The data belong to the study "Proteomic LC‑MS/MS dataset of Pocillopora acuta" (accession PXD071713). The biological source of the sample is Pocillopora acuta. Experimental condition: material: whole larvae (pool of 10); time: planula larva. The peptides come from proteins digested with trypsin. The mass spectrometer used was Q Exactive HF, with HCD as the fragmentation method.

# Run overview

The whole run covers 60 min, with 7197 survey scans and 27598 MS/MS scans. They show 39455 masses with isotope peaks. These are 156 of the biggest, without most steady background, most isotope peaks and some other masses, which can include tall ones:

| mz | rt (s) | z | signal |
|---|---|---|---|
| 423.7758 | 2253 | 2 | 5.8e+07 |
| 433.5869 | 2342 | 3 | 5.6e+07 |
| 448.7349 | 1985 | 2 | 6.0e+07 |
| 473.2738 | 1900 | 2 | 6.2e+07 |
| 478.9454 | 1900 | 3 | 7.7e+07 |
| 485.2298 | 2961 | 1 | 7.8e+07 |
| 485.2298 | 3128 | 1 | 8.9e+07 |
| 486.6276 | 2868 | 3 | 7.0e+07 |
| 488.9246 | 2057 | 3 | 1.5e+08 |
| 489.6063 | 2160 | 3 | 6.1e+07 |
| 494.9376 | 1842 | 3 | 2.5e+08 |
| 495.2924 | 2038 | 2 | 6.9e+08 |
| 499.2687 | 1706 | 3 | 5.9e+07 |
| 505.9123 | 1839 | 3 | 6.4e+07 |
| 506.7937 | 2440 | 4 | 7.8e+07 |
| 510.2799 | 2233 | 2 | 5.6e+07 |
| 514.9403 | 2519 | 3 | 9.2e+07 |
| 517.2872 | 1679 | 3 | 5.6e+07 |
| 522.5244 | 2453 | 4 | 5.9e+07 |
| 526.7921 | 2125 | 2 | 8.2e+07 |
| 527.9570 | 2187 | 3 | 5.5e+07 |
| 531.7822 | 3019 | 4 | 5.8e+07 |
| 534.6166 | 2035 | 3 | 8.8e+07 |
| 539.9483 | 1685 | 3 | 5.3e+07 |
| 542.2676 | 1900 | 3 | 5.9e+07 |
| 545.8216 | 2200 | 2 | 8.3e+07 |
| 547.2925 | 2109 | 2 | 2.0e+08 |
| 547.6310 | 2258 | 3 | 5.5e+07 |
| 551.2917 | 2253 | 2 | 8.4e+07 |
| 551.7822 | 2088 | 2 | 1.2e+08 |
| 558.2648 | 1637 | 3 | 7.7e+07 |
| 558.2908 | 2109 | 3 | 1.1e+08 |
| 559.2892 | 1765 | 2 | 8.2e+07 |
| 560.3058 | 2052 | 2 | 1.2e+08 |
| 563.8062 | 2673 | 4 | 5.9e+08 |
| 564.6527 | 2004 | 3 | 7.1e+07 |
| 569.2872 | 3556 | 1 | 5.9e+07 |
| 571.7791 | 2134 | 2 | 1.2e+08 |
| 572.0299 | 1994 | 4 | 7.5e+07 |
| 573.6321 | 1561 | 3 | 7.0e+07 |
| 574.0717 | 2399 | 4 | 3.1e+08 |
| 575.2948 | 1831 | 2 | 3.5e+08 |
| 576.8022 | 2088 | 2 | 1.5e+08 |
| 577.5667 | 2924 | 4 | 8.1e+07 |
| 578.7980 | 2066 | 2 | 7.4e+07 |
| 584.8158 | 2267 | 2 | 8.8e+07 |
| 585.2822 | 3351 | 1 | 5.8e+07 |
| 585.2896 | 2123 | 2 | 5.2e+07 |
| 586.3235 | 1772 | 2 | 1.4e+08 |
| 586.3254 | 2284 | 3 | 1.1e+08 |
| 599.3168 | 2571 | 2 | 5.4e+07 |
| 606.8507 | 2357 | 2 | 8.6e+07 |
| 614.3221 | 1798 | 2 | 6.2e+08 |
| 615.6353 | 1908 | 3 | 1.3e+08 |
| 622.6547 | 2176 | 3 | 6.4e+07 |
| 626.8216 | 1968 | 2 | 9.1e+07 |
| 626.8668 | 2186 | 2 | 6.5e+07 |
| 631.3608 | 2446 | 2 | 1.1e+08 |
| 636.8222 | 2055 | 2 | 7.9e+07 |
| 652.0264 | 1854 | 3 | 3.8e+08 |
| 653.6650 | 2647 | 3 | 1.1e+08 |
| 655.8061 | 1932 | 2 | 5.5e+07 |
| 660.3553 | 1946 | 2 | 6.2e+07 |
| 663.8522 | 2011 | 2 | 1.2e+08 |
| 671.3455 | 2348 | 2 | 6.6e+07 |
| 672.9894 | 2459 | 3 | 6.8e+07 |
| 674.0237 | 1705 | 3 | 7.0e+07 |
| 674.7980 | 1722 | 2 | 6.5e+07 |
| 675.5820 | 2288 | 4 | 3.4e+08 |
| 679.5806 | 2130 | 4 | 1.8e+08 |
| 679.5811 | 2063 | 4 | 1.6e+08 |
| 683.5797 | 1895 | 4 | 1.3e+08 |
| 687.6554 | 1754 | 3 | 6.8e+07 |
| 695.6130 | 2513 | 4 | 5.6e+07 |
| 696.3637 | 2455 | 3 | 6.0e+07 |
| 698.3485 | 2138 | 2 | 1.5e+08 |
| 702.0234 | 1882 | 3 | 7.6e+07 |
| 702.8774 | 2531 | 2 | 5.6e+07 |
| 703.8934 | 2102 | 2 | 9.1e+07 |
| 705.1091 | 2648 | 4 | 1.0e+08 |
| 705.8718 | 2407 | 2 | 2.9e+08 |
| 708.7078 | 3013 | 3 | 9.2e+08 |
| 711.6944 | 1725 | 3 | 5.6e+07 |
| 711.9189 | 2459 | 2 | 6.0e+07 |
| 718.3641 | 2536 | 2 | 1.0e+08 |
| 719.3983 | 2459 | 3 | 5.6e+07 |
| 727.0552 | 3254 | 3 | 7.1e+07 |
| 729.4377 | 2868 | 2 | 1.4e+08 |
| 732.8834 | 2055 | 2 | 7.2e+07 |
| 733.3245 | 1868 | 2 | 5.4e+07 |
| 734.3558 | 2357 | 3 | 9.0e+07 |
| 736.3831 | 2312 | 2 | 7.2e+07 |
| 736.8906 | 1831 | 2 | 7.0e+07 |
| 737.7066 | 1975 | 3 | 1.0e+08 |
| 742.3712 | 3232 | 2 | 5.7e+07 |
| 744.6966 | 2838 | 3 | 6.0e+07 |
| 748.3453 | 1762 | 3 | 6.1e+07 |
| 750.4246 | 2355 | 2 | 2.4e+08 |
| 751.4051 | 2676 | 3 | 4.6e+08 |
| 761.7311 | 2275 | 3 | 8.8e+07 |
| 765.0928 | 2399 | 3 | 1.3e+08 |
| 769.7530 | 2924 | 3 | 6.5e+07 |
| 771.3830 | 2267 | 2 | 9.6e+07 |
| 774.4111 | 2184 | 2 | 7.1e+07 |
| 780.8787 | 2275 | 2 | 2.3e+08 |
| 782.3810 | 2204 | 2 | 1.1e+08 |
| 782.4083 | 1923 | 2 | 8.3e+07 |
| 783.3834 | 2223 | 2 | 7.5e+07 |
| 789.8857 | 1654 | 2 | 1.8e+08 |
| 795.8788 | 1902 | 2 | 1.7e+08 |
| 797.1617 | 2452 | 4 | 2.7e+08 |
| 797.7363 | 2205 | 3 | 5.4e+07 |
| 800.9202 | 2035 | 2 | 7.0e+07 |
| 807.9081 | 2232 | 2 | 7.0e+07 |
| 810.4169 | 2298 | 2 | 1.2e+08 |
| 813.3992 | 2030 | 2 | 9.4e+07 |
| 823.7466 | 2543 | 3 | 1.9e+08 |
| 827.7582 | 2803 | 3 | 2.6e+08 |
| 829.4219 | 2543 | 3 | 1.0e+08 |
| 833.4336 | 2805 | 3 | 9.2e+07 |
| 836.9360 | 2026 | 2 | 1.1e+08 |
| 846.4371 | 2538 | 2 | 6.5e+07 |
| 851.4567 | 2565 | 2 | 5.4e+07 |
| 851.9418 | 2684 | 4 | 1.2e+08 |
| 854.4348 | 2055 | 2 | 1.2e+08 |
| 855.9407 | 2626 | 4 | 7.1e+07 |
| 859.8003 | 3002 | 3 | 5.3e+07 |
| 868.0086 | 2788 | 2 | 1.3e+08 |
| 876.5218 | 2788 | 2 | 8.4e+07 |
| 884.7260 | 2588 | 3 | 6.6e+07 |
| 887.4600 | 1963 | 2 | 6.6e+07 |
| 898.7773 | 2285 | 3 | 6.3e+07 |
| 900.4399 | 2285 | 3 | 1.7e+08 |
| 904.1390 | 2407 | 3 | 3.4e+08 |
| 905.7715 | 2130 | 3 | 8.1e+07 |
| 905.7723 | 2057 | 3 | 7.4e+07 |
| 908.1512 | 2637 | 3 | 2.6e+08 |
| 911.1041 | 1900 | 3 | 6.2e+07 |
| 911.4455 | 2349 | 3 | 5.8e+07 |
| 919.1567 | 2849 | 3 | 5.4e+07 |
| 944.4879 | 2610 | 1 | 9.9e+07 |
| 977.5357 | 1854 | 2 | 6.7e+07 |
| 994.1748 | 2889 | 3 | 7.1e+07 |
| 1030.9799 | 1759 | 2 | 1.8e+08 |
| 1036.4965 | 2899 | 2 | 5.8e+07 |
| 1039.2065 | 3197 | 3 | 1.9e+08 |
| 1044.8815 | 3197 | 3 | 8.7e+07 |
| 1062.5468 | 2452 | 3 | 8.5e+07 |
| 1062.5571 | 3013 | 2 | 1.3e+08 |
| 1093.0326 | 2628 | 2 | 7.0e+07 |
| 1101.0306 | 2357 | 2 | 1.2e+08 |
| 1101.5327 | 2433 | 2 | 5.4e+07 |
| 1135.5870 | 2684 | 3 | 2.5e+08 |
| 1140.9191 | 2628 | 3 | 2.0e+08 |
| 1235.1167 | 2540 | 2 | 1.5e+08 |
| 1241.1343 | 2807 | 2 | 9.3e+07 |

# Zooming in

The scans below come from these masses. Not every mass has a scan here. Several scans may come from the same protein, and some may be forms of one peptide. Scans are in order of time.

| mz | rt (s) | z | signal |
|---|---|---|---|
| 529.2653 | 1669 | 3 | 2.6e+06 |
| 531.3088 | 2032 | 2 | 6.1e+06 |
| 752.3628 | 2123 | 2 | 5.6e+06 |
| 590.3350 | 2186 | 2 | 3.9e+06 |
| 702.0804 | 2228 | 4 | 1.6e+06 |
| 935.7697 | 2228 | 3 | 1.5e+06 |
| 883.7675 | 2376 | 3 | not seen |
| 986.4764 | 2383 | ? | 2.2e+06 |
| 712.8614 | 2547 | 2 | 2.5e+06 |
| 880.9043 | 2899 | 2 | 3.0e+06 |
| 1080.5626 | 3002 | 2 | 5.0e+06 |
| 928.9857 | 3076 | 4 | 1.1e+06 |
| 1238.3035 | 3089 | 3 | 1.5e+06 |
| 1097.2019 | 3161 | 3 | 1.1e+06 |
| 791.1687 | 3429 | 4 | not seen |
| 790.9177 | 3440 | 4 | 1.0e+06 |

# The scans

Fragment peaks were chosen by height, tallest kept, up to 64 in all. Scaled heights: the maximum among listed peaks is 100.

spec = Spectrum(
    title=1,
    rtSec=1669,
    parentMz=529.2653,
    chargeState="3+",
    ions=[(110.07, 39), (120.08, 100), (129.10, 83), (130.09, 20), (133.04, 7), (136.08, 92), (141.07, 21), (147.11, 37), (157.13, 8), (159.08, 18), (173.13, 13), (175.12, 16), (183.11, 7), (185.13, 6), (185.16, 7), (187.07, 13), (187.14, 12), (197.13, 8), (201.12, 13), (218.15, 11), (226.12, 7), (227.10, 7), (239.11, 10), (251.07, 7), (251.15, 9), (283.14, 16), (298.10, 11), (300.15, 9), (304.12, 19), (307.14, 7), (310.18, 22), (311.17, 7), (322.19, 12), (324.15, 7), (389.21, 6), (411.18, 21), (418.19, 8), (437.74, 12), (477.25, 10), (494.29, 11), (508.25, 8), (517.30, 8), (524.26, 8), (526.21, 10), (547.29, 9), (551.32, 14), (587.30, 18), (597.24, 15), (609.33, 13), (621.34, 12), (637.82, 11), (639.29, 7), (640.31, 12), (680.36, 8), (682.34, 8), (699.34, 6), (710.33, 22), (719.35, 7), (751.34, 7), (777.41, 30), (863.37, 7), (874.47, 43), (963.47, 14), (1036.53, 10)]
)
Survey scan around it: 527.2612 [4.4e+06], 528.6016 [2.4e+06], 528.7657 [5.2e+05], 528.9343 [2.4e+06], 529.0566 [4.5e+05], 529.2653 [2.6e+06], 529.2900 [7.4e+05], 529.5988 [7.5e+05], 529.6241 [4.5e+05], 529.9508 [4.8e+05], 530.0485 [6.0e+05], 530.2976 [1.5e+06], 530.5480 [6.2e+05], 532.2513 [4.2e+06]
Fragment assignments:
m/z 110.07: imm(H)
m/z 120.08: imm(F)
m/z 129.10: y1-H2O
m/z 130.09: y1-NH3
m/z 136.08: imm(Y)
m/z 147.11: y1
m/z 283.14: a2
m/z 300.15: int(ALD)
m/z 310.18: y2
m/z 494.29: y4
m/z 587.30: y10++
m/z 609.33: y5
m/z 637.82: y11++
m/z 719.35: y12++
m/z 863.37: b7
m/z 1036.53: y9
Sequence: FYTHDQALDAIYK picked at isotope +1 (prob. 0.99)

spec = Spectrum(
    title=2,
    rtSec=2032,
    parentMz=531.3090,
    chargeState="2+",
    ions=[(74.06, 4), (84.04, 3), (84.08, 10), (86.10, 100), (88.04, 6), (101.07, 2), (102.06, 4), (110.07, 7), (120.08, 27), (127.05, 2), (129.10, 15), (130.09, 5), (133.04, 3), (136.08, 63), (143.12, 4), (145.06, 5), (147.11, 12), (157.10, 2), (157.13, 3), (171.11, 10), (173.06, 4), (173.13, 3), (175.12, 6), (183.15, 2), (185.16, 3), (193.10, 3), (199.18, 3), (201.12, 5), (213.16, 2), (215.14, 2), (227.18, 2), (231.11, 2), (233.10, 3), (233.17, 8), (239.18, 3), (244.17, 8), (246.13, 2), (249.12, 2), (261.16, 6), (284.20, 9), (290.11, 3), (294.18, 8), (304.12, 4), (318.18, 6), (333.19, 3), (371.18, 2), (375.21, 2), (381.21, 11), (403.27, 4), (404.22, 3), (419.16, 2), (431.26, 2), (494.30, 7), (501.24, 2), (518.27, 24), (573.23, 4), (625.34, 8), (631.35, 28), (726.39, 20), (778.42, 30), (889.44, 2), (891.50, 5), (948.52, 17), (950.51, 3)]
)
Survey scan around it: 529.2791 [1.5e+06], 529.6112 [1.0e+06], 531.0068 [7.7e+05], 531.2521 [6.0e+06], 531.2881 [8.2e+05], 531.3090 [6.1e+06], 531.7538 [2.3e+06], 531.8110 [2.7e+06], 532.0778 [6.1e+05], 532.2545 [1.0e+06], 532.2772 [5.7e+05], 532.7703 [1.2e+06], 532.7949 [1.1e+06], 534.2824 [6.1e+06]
Fragment assignments:
m/z 86.10: imm(L/I)
m/z 120.08: imm(F)
m/z 143.12: a2
m/z 171.11: b2
m/z 175.12: y1
m/z 233.17: int(LF-CO)
m/z 261.16: int(LF)
m/z 284.20: b3
m/z 318.18: int(GLF)
m/z 333.19: y3
m/z 375.21: int(FIN)
m/z 403.27: a4
m/z 404.22: y4
m/z 431.26: b4
m/z 501.24: y5-NH3
m/z 518.27: y5
m/z 631.35: y6
m/z 778.42: y7
m/z 891.50: y8
m/z 948.52: y9
Sequence: IGLFINAASR (prob. 0.99)
Probable co-eluting peptide: DGYTMLSFK, 2+, precursor 531.25. Ions: y1 147.11, b2 173.06, y2 294.18, y3 381.21, y4 494.30, y5 625.34, y6 726.39

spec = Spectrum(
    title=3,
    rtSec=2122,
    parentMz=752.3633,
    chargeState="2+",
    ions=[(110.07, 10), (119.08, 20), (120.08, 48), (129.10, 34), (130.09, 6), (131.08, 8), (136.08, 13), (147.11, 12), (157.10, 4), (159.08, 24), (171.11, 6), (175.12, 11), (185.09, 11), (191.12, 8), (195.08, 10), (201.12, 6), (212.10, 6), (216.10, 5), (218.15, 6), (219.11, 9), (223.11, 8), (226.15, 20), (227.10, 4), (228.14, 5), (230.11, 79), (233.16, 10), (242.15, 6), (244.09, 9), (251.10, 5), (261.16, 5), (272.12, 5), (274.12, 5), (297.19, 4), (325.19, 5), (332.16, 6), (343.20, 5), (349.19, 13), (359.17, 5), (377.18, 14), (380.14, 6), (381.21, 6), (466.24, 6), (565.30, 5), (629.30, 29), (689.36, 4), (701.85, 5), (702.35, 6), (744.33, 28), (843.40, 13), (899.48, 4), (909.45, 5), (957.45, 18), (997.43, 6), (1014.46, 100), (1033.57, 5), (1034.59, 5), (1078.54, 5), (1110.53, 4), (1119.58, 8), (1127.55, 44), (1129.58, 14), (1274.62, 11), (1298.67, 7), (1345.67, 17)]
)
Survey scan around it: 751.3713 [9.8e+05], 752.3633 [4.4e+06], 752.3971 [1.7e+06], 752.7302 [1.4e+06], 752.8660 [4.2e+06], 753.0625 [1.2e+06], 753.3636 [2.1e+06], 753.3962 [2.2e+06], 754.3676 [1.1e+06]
Fragment assignments:
m/z 120.08: imm(F)
m/z 131.08: a2
m/z 136.08: imm(Y)
m/z 159.08: b2
m/z 171.11: int(LG)
m/z 175.12: y1
m/z 191.12: int(AF-CO)
m/z 212.10: b3-H2O
m/z 219.11: int(AF)
m/z 223.11: int(YS-CO)
m/z 230.11: b3
m/z 233.16: int(FL-CO)
m/z 251.10: int(YS)
m/z 261.16: int(FL)
m/z 349.19: a4
m/z 359.17: b4-H2O
m/z 377.18: b4
m/z 466.24: y4
m/z 629.30: y5
m/z 744.33: y6
m/z 843.40: y7
m/z 957.45: y8
m/z 997.43: y9-NH3
m/z 1014.46: y9
m/z 1110.53: y10-NH3
m/z 1127.55: y10
m/z 1274.62: y11
Sequence: SAAFLGNVDYSGFR (prob. 0.99)

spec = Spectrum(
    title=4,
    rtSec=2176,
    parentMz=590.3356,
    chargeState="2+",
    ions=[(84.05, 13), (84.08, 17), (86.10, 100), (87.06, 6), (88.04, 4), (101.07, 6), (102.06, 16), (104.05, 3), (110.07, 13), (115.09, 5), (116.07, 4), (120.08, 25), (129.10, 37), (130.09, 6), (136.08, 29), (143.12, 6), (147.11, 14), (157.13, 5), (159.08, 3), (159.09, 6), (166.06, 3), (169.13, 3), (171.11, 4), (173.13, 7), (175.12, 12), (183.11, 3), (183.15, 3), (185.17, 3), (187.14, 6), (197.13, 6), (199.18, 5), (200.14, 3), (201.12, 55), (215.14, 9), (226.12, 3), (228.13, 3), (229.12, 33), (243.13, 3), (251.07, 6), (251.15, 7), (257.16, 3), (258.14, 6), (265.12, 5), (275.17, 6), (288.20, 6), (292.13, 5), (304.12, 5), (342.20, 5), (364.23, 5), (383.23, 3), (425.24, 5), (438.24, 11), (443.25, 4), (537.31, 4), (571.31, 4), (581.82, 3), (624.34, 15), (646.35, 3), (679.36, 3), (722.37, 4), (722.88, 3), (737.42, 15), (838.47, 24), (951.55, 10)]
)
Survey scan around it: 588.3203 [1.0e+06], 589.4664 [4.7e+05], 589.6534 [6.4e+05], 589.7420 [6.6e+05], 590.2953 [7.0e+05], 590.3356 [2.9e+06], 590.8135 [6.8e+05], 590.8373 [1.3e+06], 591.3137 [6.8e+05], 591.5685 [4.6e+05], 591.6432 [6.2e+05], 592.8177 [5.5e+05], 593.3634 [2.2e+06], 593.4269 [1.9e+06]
Fragment assignments:
m/z 84.05: imm(Q-NH3)
m/z 84.08: imm(K-NH3)
m/z 86.10: imm(L/I)
m/z 88.04: a1
m/z 101.07: imm(Q)
m/z 129.10: y1-H2O
m/z 130.09: y1-NH3
m/z 136.08: imm(Y)
m/z 147.11: y1
m/z 187.14: int(LT-CO)
m/z 197.13: int(LT-H2O)
m/z 201.12: a2
m/z 215.14: int(LT)
m/z 229.12: b2
m/z 257.16: y2-H2O
m/z 258.14: y2-NH3
m/z 275.17: y2
m/z 292.13: int(YQ)
m/z 342.20: b3
m/z 425.24: b4-H2O
m/z 438.24: y3
m/z 443.25: b4
m/z 537.31: y4
m/z 581.82: p-NH3++
m/z 624.34: y5
m/z 737.42: y6
m/z 838.47: y7
m/z 951.55: y8
Sequence: DLLTLSVYQK (prob. 0.99)

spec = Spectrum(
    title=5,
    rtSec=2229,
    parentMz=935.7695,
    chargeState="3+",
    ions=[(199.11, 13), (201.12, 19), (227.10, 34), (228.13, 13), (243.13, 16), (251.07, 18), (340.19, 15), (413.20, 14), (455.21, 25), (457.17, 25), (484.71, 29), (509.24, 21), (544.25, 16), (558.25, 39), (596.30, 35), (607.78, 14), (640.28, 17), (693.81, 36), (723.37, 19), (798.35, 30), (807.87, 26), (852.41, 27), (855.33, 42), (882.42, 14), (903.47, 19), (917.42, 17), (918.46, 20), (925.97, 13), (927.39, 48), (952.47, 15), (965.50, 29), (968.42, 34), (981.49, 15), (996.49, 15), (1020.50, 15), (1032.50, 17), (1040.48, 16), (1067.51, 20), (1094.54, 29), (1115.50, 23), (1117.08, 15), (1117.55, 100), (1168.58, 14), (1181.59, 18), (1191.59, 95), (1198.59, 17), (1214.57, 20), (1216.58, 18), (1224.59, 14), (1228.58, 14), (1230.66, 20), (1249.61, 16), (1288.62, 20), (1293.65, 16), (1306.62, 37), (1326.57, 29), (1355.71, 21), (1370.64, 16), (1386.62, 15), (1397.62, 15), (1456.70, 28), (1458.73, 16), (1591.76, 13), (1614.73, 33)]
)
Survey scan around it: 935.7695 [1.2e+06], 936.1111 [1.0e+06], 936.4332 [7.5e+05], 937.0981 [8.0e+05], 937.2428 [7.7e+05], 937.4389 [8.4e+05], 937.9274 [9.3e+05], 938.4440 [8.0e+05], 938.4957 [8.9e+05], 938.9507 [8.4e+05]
Fragment assignments:
m/z 199.11: int(PE-CO)
m/z 227.10: int(PE)
m/z 243.13: int(EI)
m/z 340.19: int(PEI)
m/z 455.21: int(LDPE)
m/z 484.71: b8++
m/z 558.25: b9++
m/z 596.30: y10++
m/z 607.78: b10++
m/z 693.81: b12++
m/z 723.37: y6
m/z 807.87: b14++
m/z 852.41: y7
m/z 855.33: b7
m/z 965.50: y8
m/z 968.42: b8
m/z 1094.54: y9
m/z 1115.50: b9
m/z 1117.55: y19-NH3++
m/z 1191.59: y10
m/z 1214.57: b10
m/z 1288.62: y11-H2O
m/z 1306.62: y11
m/z 1386.62: b12
m/z 1591.76: y14
m/z 1614.73: b14
Sequence: DTSNHYHIFVGDLDPEIENEGLYK (prob. 0.90)

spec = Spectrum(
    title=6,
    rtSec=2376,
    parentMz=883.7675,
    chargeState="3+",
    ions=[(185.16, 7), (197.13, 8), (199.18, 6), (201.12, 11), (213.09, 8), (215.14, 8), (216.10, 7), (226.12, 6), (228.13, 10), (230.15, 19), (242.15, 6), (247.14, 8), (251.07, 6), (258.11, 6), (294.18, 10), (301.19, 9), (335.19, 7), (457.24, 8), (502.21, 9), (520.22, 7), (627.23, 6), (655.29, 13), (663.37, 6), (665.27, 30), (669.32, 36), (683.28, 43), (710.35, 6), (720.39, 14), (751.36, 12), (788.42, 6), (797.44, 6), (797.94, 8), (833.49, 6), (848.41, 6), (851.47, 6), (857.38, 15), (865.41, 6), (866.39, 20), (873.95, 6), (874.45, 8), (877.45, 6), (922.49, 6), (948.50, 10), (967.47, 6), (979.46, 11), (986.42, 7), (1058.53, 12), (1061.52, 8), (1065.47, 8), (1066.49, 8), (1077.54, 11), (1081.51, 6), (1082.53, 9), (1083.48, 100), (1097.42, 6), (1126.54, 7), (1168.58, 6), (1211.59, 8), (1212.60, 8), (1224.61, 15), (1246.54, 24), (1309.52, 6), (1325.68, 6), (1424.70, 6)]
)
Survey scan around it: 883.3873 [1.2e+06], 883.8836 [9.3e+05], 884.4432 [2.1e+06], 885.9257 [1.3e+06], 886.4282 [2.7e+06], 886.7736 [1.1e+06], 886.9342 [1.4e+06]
Fragment assignments:
m/z 230.15: y2-H2O
m/z 335.19: y3
m/z 663.37: y6
m/z 720.39: y7
m/z 833.49: y8
m/z 848.41: b8-H2O
m/z 948.50: y9
m/z 1077.54: y10
m/z 1081.51: b10
m/z 1211.59: y22-H2O++
m/z 1224.61: y11
m/z 1424.70: b13
Sequence: AHILMNGESQETLFEDIGSQISTK picked at isotope +1 (prob. 0.90)

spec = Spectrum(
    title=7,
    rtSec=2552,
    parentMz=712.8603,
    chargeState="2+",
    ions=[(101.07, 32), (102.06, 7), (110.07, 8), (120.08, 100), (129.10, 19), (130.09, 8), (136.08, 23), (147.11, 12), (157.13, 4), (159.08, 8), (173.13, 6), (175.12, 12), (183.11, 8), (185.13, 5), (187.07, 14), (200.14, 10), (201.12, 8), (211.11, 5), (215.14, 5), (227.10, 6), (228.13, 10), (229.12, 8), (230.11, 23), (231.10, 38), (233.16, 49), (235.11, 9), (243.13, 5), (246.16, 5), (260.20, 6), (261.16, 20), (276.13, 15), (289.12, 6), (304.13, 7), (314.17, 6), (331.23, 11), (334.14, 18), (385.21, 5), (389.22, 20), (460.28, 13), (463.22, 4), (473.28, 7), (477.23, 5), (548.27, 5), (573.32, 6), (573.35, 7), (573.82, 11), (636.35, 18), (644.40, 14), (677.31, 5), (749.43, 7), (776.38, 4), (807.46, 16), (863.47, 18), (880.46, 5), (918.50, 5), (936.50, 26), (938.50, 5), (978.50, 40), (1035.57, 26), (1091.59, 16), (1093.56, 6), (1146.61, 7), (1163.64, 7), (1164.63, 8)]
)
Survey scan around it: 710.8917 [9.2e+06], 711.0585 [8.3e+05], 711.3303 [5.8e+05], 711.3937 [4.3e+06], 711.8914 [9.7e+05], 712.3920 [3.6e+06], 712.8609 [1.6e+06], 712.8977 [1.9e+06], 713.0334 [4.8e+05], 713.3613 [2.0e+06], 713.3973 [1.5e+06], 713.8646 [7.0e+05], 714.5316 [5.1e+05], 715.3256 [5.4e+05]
Fragment assignments:
m/z 120.08: imm(F)
m/z 136.08: imm(Y)
m/z 159.08: a2
m/z 175.12: y1
m/z 187.07: b2
m/z 246.16: y2
m/z 334.14: b3
m/z 473.28: y4
m/z 636.35: y5
m/z 749.43: y6
m/z 863.47: y7
m/z 978.50: y8
m/z 1091.59: y9
Sequence: DAFIDNLYNIAR (prob. 0.99)

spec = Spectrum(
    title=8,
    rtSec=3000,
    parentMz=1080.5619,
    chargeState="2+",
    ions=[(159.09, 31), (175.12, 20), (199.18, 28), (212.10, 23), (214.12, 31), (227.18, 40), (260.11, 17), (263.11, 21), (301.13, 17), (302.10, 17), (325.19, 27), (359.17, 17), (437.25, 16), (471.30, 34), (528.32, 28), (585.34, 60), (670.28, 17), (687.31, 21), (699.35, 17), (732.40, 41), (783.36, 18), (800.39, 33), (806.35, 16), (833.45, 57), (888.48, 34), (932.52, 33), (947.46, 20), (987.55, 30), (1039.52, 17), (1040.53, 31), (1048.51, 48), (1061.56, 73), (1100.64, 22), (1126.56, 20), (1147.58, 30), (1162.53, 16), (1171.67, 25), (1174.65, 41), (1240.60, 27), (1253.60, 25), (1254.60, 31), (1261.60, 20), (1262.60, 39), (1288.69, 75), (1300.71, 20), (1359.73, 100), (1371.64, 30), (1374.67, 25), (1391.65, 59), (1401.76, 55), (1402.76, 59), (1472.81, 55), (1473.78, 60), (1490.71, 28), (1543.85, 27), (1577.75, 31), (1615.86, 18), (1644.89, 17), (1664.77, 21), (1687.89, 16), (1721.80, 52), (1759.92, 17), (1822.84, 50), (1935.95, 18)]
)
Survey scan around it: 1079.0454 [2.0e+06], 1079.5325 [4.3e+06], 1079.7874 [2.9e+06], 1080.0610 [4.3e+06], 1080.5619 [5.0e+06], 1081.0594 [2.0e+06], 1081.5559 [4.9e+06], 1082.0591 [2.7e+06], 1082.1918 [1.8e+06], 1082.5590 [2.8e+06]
Fragment assignments:
m/z 175.12: y1
m/z 302.10: b3
m/z 888.48: y8
m/z 987.55: y9
m/z 1100.64: y10
m/z 1171.67: y11
m/z 1253.60: b12-H2O
m/z 1254.60: b12-H2O isotope
m/z 1300.71: y12
m/z 1401.76: y13
m/z 1402.76: y13 isotope
m/z 1615.86: y15
Sequence: GEDLEN[+0.9840]VTEAIVSEGLVEVR picked at isotope +1 (prob. 0.45); or GEDLENVTEAIVSEGLVEVR picked at isotope +2 (prob. 0.40)
Deamidation and a 13C precursor both add about 1 Da.

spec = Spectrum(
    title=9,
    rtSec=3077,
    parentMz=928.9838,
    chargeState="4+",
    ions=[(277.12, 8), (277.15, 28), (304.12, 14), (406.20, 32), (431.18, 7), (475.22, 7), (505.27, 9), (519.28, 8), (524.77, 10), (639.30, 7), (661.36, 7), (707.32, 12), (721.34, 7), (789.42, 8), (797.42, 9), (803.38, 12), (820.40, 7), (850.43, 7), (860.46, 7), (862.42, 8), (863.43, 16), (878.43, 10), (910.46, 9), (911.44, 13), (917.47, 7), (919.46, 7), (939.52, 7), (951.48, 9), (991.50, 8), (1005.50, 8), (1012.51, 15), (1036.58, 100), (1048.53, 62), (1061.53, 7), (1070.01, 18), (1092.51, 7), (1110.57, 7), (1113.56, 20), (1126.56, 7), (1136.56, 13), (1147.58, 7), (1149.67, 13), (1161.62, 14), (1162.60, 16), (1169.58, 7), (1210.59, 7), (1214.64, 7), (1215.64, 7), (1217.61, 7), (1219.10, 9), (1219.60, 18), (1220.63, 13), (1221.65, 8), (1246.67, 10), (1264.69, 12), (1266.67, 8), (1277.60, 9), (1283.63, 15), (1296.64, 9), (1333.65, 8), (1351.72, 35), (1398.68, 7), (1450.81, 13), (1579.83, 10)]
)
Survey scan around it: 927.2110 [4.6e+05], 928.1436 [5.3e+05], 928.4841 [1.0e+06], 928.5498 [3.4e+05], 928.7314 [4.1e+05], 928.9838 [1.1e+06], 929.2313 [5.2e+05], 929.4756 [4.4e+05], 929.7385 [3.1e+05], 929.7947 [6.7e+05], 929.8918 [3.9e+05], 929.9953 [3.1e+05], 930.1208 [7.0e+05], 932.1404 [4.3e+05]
Fragment assignments:
m/z 524.77: y9++
m/z 850.43: y7
m/z 951.48: y8
m/z 1005.50: b17++
m/z 1048.53: y9
m/z 1070.01: b18++
m/z 1126.56: b19++
m/z 1161.62: y10
m/z 1210.59: b21-NH3++
m/z 1219.10: b21++
m/z 1219.60: b21++ isotope
Sequence: TILEKYDDNFDGKLDLEELANILPTEENFLAK picked at isotope +2 (prob. 0.85)

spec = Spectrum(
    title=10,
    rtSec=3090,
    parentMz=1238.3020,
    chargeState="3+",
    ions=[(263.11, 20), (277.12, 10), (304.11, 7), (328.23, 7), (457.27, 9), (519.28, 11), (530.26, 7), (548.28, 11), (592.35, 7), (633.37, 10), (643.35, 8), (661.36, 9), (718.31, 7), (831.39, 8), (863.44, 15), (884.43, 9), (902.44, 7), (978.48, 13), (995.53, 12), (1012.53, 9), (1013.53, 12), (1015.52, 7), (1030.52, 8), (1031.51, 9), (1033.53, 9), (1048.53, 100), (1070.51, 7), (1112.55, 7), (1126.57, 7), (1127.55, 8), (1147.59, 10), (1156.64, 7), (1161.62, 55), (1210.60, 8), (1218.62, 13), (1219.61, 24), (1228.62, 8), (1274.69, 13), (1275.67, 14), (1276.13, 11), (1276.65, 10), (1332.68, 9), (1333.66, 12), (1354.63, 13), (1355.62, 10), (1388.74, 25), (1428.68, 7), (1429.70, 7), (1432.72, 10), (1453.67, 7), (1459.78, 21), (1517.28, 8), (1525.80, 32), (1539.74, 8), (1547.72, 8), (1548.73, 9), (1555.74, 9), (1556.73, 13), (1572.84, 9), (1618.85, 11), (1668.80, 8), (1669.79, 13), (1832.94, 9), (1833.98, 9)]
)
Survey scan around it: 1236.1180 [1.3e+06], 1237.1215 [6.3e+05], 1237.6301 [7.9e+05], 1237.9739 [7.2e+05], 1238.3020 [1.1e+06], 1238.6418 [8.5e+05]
Fragment assignments:
m/z 328.23: b3
m/z 457.27: b4
m/z 592.35: y5
m/z 863.44: b7
m/z 884.43: b15++
m/z 978.48: b8
m/z 1030.52: y9-H2O
m/z 1031.51: y9-NH3
m/z 1048.53: y9
m/z 1126.57: b19++
m/z 1161.62: y10
m/z 1210.60: b21-NH3++
m/z 1274.69: y11
m/z 1354.63: b11
m/z 1388.74: y12
m/z 1459.78: y13
m/z 1539.74: b13
m/z 1572.84: y14
Sequence: TILEKYDDNFDGKLDLEELANILPTEENFLAK picked at isotope +2 (prob. 0.80); or TILEKYDDN[+0.9840]FDGKLDLEELANILPTEENFLAK picked at isotope +1 (prob. 0.10)
Deamidation and a 13C precursor both add about 1 Da.

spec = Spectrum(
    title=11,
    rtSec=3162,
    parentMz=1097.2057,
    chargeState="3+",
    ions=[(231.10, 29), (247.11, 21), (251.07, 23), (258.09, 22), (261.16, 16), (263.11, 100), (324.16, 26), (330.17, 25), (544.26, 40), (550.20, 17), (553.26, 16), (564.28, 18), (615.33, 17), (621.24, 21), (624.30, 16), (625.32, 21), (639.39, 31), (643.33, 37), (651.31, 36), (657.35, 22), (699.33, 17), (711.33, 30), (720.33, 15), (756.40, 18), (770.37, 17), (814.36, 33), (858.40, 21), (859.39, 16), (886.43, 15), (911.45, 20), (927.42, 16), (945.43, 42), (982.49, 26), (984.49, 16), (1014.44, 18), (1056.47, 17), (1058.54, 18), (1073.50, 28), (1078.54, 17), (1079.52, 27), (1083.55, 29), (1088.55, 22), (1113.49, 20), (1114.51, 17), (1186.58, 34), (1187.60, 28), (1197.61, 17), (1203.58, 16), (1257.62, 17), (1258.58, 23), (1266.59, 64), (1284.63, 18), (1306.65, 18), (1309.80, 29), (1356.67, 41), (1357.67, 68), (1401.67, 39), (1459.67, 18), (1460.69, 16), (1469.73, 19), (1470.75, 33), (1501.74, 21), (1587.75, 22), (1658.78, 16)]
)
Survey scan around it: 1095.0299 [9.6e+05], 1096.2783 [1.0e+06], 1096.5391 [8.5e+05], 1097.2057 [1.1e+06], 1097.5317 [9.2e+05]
Fragment assignments:
m/z 231.10: b2
m/z 324.16: int(PPE)
m/z 330.17: b3
m/z 544.26: b5
m/z 553.26: y4
m/z 624.30: y5
m/z 625.32: b6-H2O
m/z 643.33: b6
m/z 699.33: int(PPEVFE)
m/z 711.33: y6
m/z 756.40: b7
m/z 858.40: y7
m/z 927.42: y8-H2O
m/z 945.43: y8
m/z 1056.47: y9-NH3
m/z 1073.50: y9
m/z 1186.58: y10
m/z 1266.59: y22++
m/z 1401.67: y12
m/z 1587.75: y14
Sequence: TEVVDVIPPEVFEDMSVSQLQSFSADQYK picked at isotope +2 (prob. 0.90)

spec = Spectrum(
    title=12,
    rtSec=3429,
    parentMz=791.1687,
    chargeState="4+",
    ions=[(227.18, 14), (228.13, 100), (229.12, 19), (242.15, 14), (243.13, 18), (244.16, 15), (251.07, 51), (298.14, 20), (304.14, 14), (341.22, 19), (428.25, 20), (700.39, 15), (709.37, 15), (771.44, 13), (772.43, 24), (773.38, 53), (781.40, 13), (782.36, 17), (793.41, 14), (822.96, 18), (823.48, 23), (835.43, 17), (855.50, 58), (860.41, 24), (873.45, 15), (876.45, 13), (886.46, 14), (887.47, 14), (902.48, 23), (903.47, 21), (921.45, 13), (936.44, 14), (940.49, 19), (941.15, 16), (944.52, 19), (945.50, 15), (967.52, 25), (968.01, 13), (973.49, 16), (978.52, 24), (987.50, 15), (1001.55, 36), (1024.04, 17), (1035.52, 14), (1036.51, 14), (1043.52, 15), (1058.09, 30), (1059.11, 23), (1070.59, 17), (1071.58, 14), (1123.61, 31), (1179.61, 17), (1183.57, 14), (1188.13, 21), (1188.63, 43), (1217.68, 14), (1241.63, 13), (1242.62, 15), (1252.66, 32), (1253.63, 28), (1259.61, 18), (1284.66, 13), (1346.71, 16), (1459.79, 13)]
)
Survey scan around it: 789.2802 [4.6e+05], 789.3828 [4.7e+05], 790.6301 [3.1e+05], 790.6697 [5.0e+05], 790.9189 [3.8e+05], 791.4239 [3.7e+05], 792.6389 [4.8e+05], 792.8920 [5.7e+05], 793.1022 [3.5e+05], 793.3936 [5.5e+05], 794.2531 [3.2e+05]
Fragment assignments:
m/z 228.13: b2
m/z 341.22: b3
m/z 428.25: y8++
m/z 822.96: y15++
m/z 835.43: y22+++
m/z 855.50: y8
m/z 940.49: y25+++
m/z 1001.55: y18++
m/z 1036.51: b18-H2O++
m/z 1058.09: y19++
m/z 1123.61: y20++
m/z 1179.61: y21-NH3++
m/z 1188.13: y21++
m/z 1188.63: y21++ isotope
m/z 1217.68: y11
m/z 1252.66: y22++
m/z 1346.71: y12
m/z 1459.79: y13
Sequence: INLDSLEEMLDELGKLEFSKPQAEALVK picked at isotope +2 (prob. 0.90)

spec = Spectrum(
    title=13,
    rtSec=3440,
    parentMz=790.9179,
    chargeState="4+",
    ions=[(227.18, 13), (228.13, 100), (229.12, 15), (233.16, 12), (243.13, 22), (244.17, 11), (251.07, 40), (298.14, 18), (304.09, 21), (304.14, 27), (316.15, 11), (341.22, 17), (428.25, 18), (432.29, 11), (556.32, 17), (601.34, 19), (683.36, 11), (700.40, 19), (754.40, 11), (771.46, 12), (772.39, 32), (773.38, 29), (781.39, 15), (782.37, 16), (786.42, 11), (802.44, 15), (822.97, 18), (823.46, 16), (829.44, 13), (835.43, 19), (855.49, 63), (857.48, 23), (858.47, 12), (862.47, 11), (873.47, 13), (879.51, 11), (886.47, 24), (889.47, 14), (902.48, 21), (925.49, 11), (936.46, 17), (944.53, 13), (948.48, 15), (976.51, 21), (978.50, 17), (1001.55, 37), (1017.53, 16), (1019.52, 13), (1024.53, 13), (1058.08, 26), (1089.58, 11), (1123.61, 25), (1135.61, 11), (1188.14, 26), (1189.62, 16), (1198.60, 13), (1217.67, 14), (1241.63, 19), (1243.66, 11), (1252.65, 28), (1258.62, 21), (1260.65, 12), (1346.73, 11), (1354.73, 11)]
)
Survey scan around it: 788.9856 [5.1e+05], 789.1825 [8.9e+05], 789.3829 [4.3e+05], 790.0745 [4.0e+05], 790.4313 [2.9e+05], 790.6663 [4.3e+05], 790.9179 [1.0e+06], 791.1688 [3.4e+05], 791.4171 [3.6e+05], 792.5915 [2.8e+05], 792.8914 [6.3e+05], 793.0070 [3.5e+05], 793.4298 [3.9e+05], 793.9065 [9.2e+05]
Fragment assignments:
m/z 228.13: b2
m/z 298.14: int(LDS-H2O)
m/z 316.15: int(LDS)
m/z 341.22: b3
m/z 428.25: y8++
m/z 786.42: p-NH3++++
m/z 822.97: y15++
m/z 835.43: y22+++
m/z 855.49: y8
m/z 879.51: y16++
m/z 1001.55: y18++
m/z 1058.08: y19++
m/z 1123.61: y20++
m/z 1188.14: y21++
m/z 1217.67: y11
m/z 1243.66: y22-H2O++
m/z 1252.65: y22++
m/z 1346.73: y12
Sequence: INLDSLEEMLDELGKLEFSKPQAEALVK picked at isotope +1 (prob. 0.90)

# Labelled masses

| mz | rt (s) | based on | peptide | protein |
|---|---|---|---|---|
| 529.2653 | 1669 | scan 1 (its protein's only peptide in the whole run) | FYTHDQALDAIYK picked at isotope +1 | RRM domain-containing protein (A0AAU9WRF5) (rests on one peptide) |
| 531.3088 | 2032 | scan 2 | IGLFINAASR | Cytochrome b-c1 complex subunit 2, mitochondrial (A0A3M6U3S5) |
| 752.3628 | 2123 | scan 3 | SAAFLGNVDYSGFR | Cytochrome b-c1 complex subunit 2, mitochondrial (A0A3M6U3S5) |
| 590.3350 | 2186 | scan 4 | DLLTLSVYQK | Cytochrome b-c1 complex subunit 2, mitochondrial (A0A3M6U3S5) |
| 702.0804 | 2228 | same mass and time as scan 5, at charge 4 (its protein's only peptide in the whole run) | DTSNHYHIFVGDLDPEIENEGLYK | RRM domain-containing protein (A0AAU9WRF5) (rests on one peptide) |
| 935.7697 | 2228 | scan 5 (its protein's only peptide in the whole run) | DTSNHYHIFVGDLDPEIENEGLYK | RRM domain-containing protein (A0AAU9WRF5) (rests on one peptide) |
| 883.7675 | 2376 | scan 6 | AHILMNGESQETLFEDIGSQISTK picked at isotope +1 | Cytochrome b-c1 complex subunit 2, mitochondrial (A0A3M6U3S5) |
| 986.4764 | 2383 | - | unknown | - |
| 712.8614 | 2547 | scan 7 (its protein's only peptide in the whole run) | DAFIDNLYNIAR | Stereocilin LRR domain-containing protein (A0A3M6TQ64) (rests on one peptide) |
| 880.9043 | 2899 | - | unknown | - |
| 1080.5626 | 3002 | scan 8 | GEDLEN[+0.9840]VTEAIVSEGLVEVR picked at isotope +1 (uncertain) | Staphylococcal nuclease domain-containing protein 1 (A0A3M6UTC4) |
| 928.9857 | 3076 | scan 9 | TILEKYDDNFDGKLDLEELANILPTEENFLAK picked at isotope +2 | a variant or close relative of EF-hand domain-containing protein (A0AAU9VWE7) |
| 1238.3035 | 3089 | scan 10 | TILEKYDDNFDGKLDLEELANILPTEENFLAK picked at isotope +2 (uncertain) | a variant or close relative of EF-hand domain-containing protein (A0AAU9VWE7) |
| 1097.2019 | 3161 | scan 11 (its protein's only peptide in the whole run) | TEVVDVIPPEVFEDMSVSQLQSFSADQYK picked at isotope +2 | Stereocilin LRR domain-containing protein (A0A3M6TQ64) (rests on one peptide) |
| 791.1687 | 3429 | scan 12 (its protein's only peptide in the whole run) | INLDSLEEMLDELGKLEFSKPQAEALVK picked at isotope +2 | Stereocilin LRR domain-containing protein (A0A3M6TQ64) (rests on one peptide) |
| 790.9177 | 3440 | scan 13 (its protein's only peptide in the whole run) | INLDSLEEMLDELGKLEFSKPQAEALVK picked at isotope +1 | Stereocilin LRR domain-containing protein (A0A3M6TQ64) (rests on one peptide) |

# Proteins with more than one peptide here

- Scans 1 and 5: 2 peptides of RRM domain-containing protein (PMEA_00009526, A0AAU9WRF5, Pocillopora meandrina). These scans cover residues 54-77 and 205-217 of its 363 residues.
- Scans 2, 3, 4 and 6: 4 peptides of Cytochrome b-c1 complex subunit 2, mitochondrial (pdam_00005401, A0A3M6U3S5, Pocillopora damicornis). These scans cover residues 120-129, 144-157, 342-351 and 441-464 of its 488 residues.
- Scans 7, 11, 12 and 13: 3 peptides of Stereocilin LRR domain-containing protein (pdam_00010836, A0A3M6TQ64, Pocillopora damicornis). These scans cover residues 740-751, 802-829 and 1057-1085 of its 1164 residues.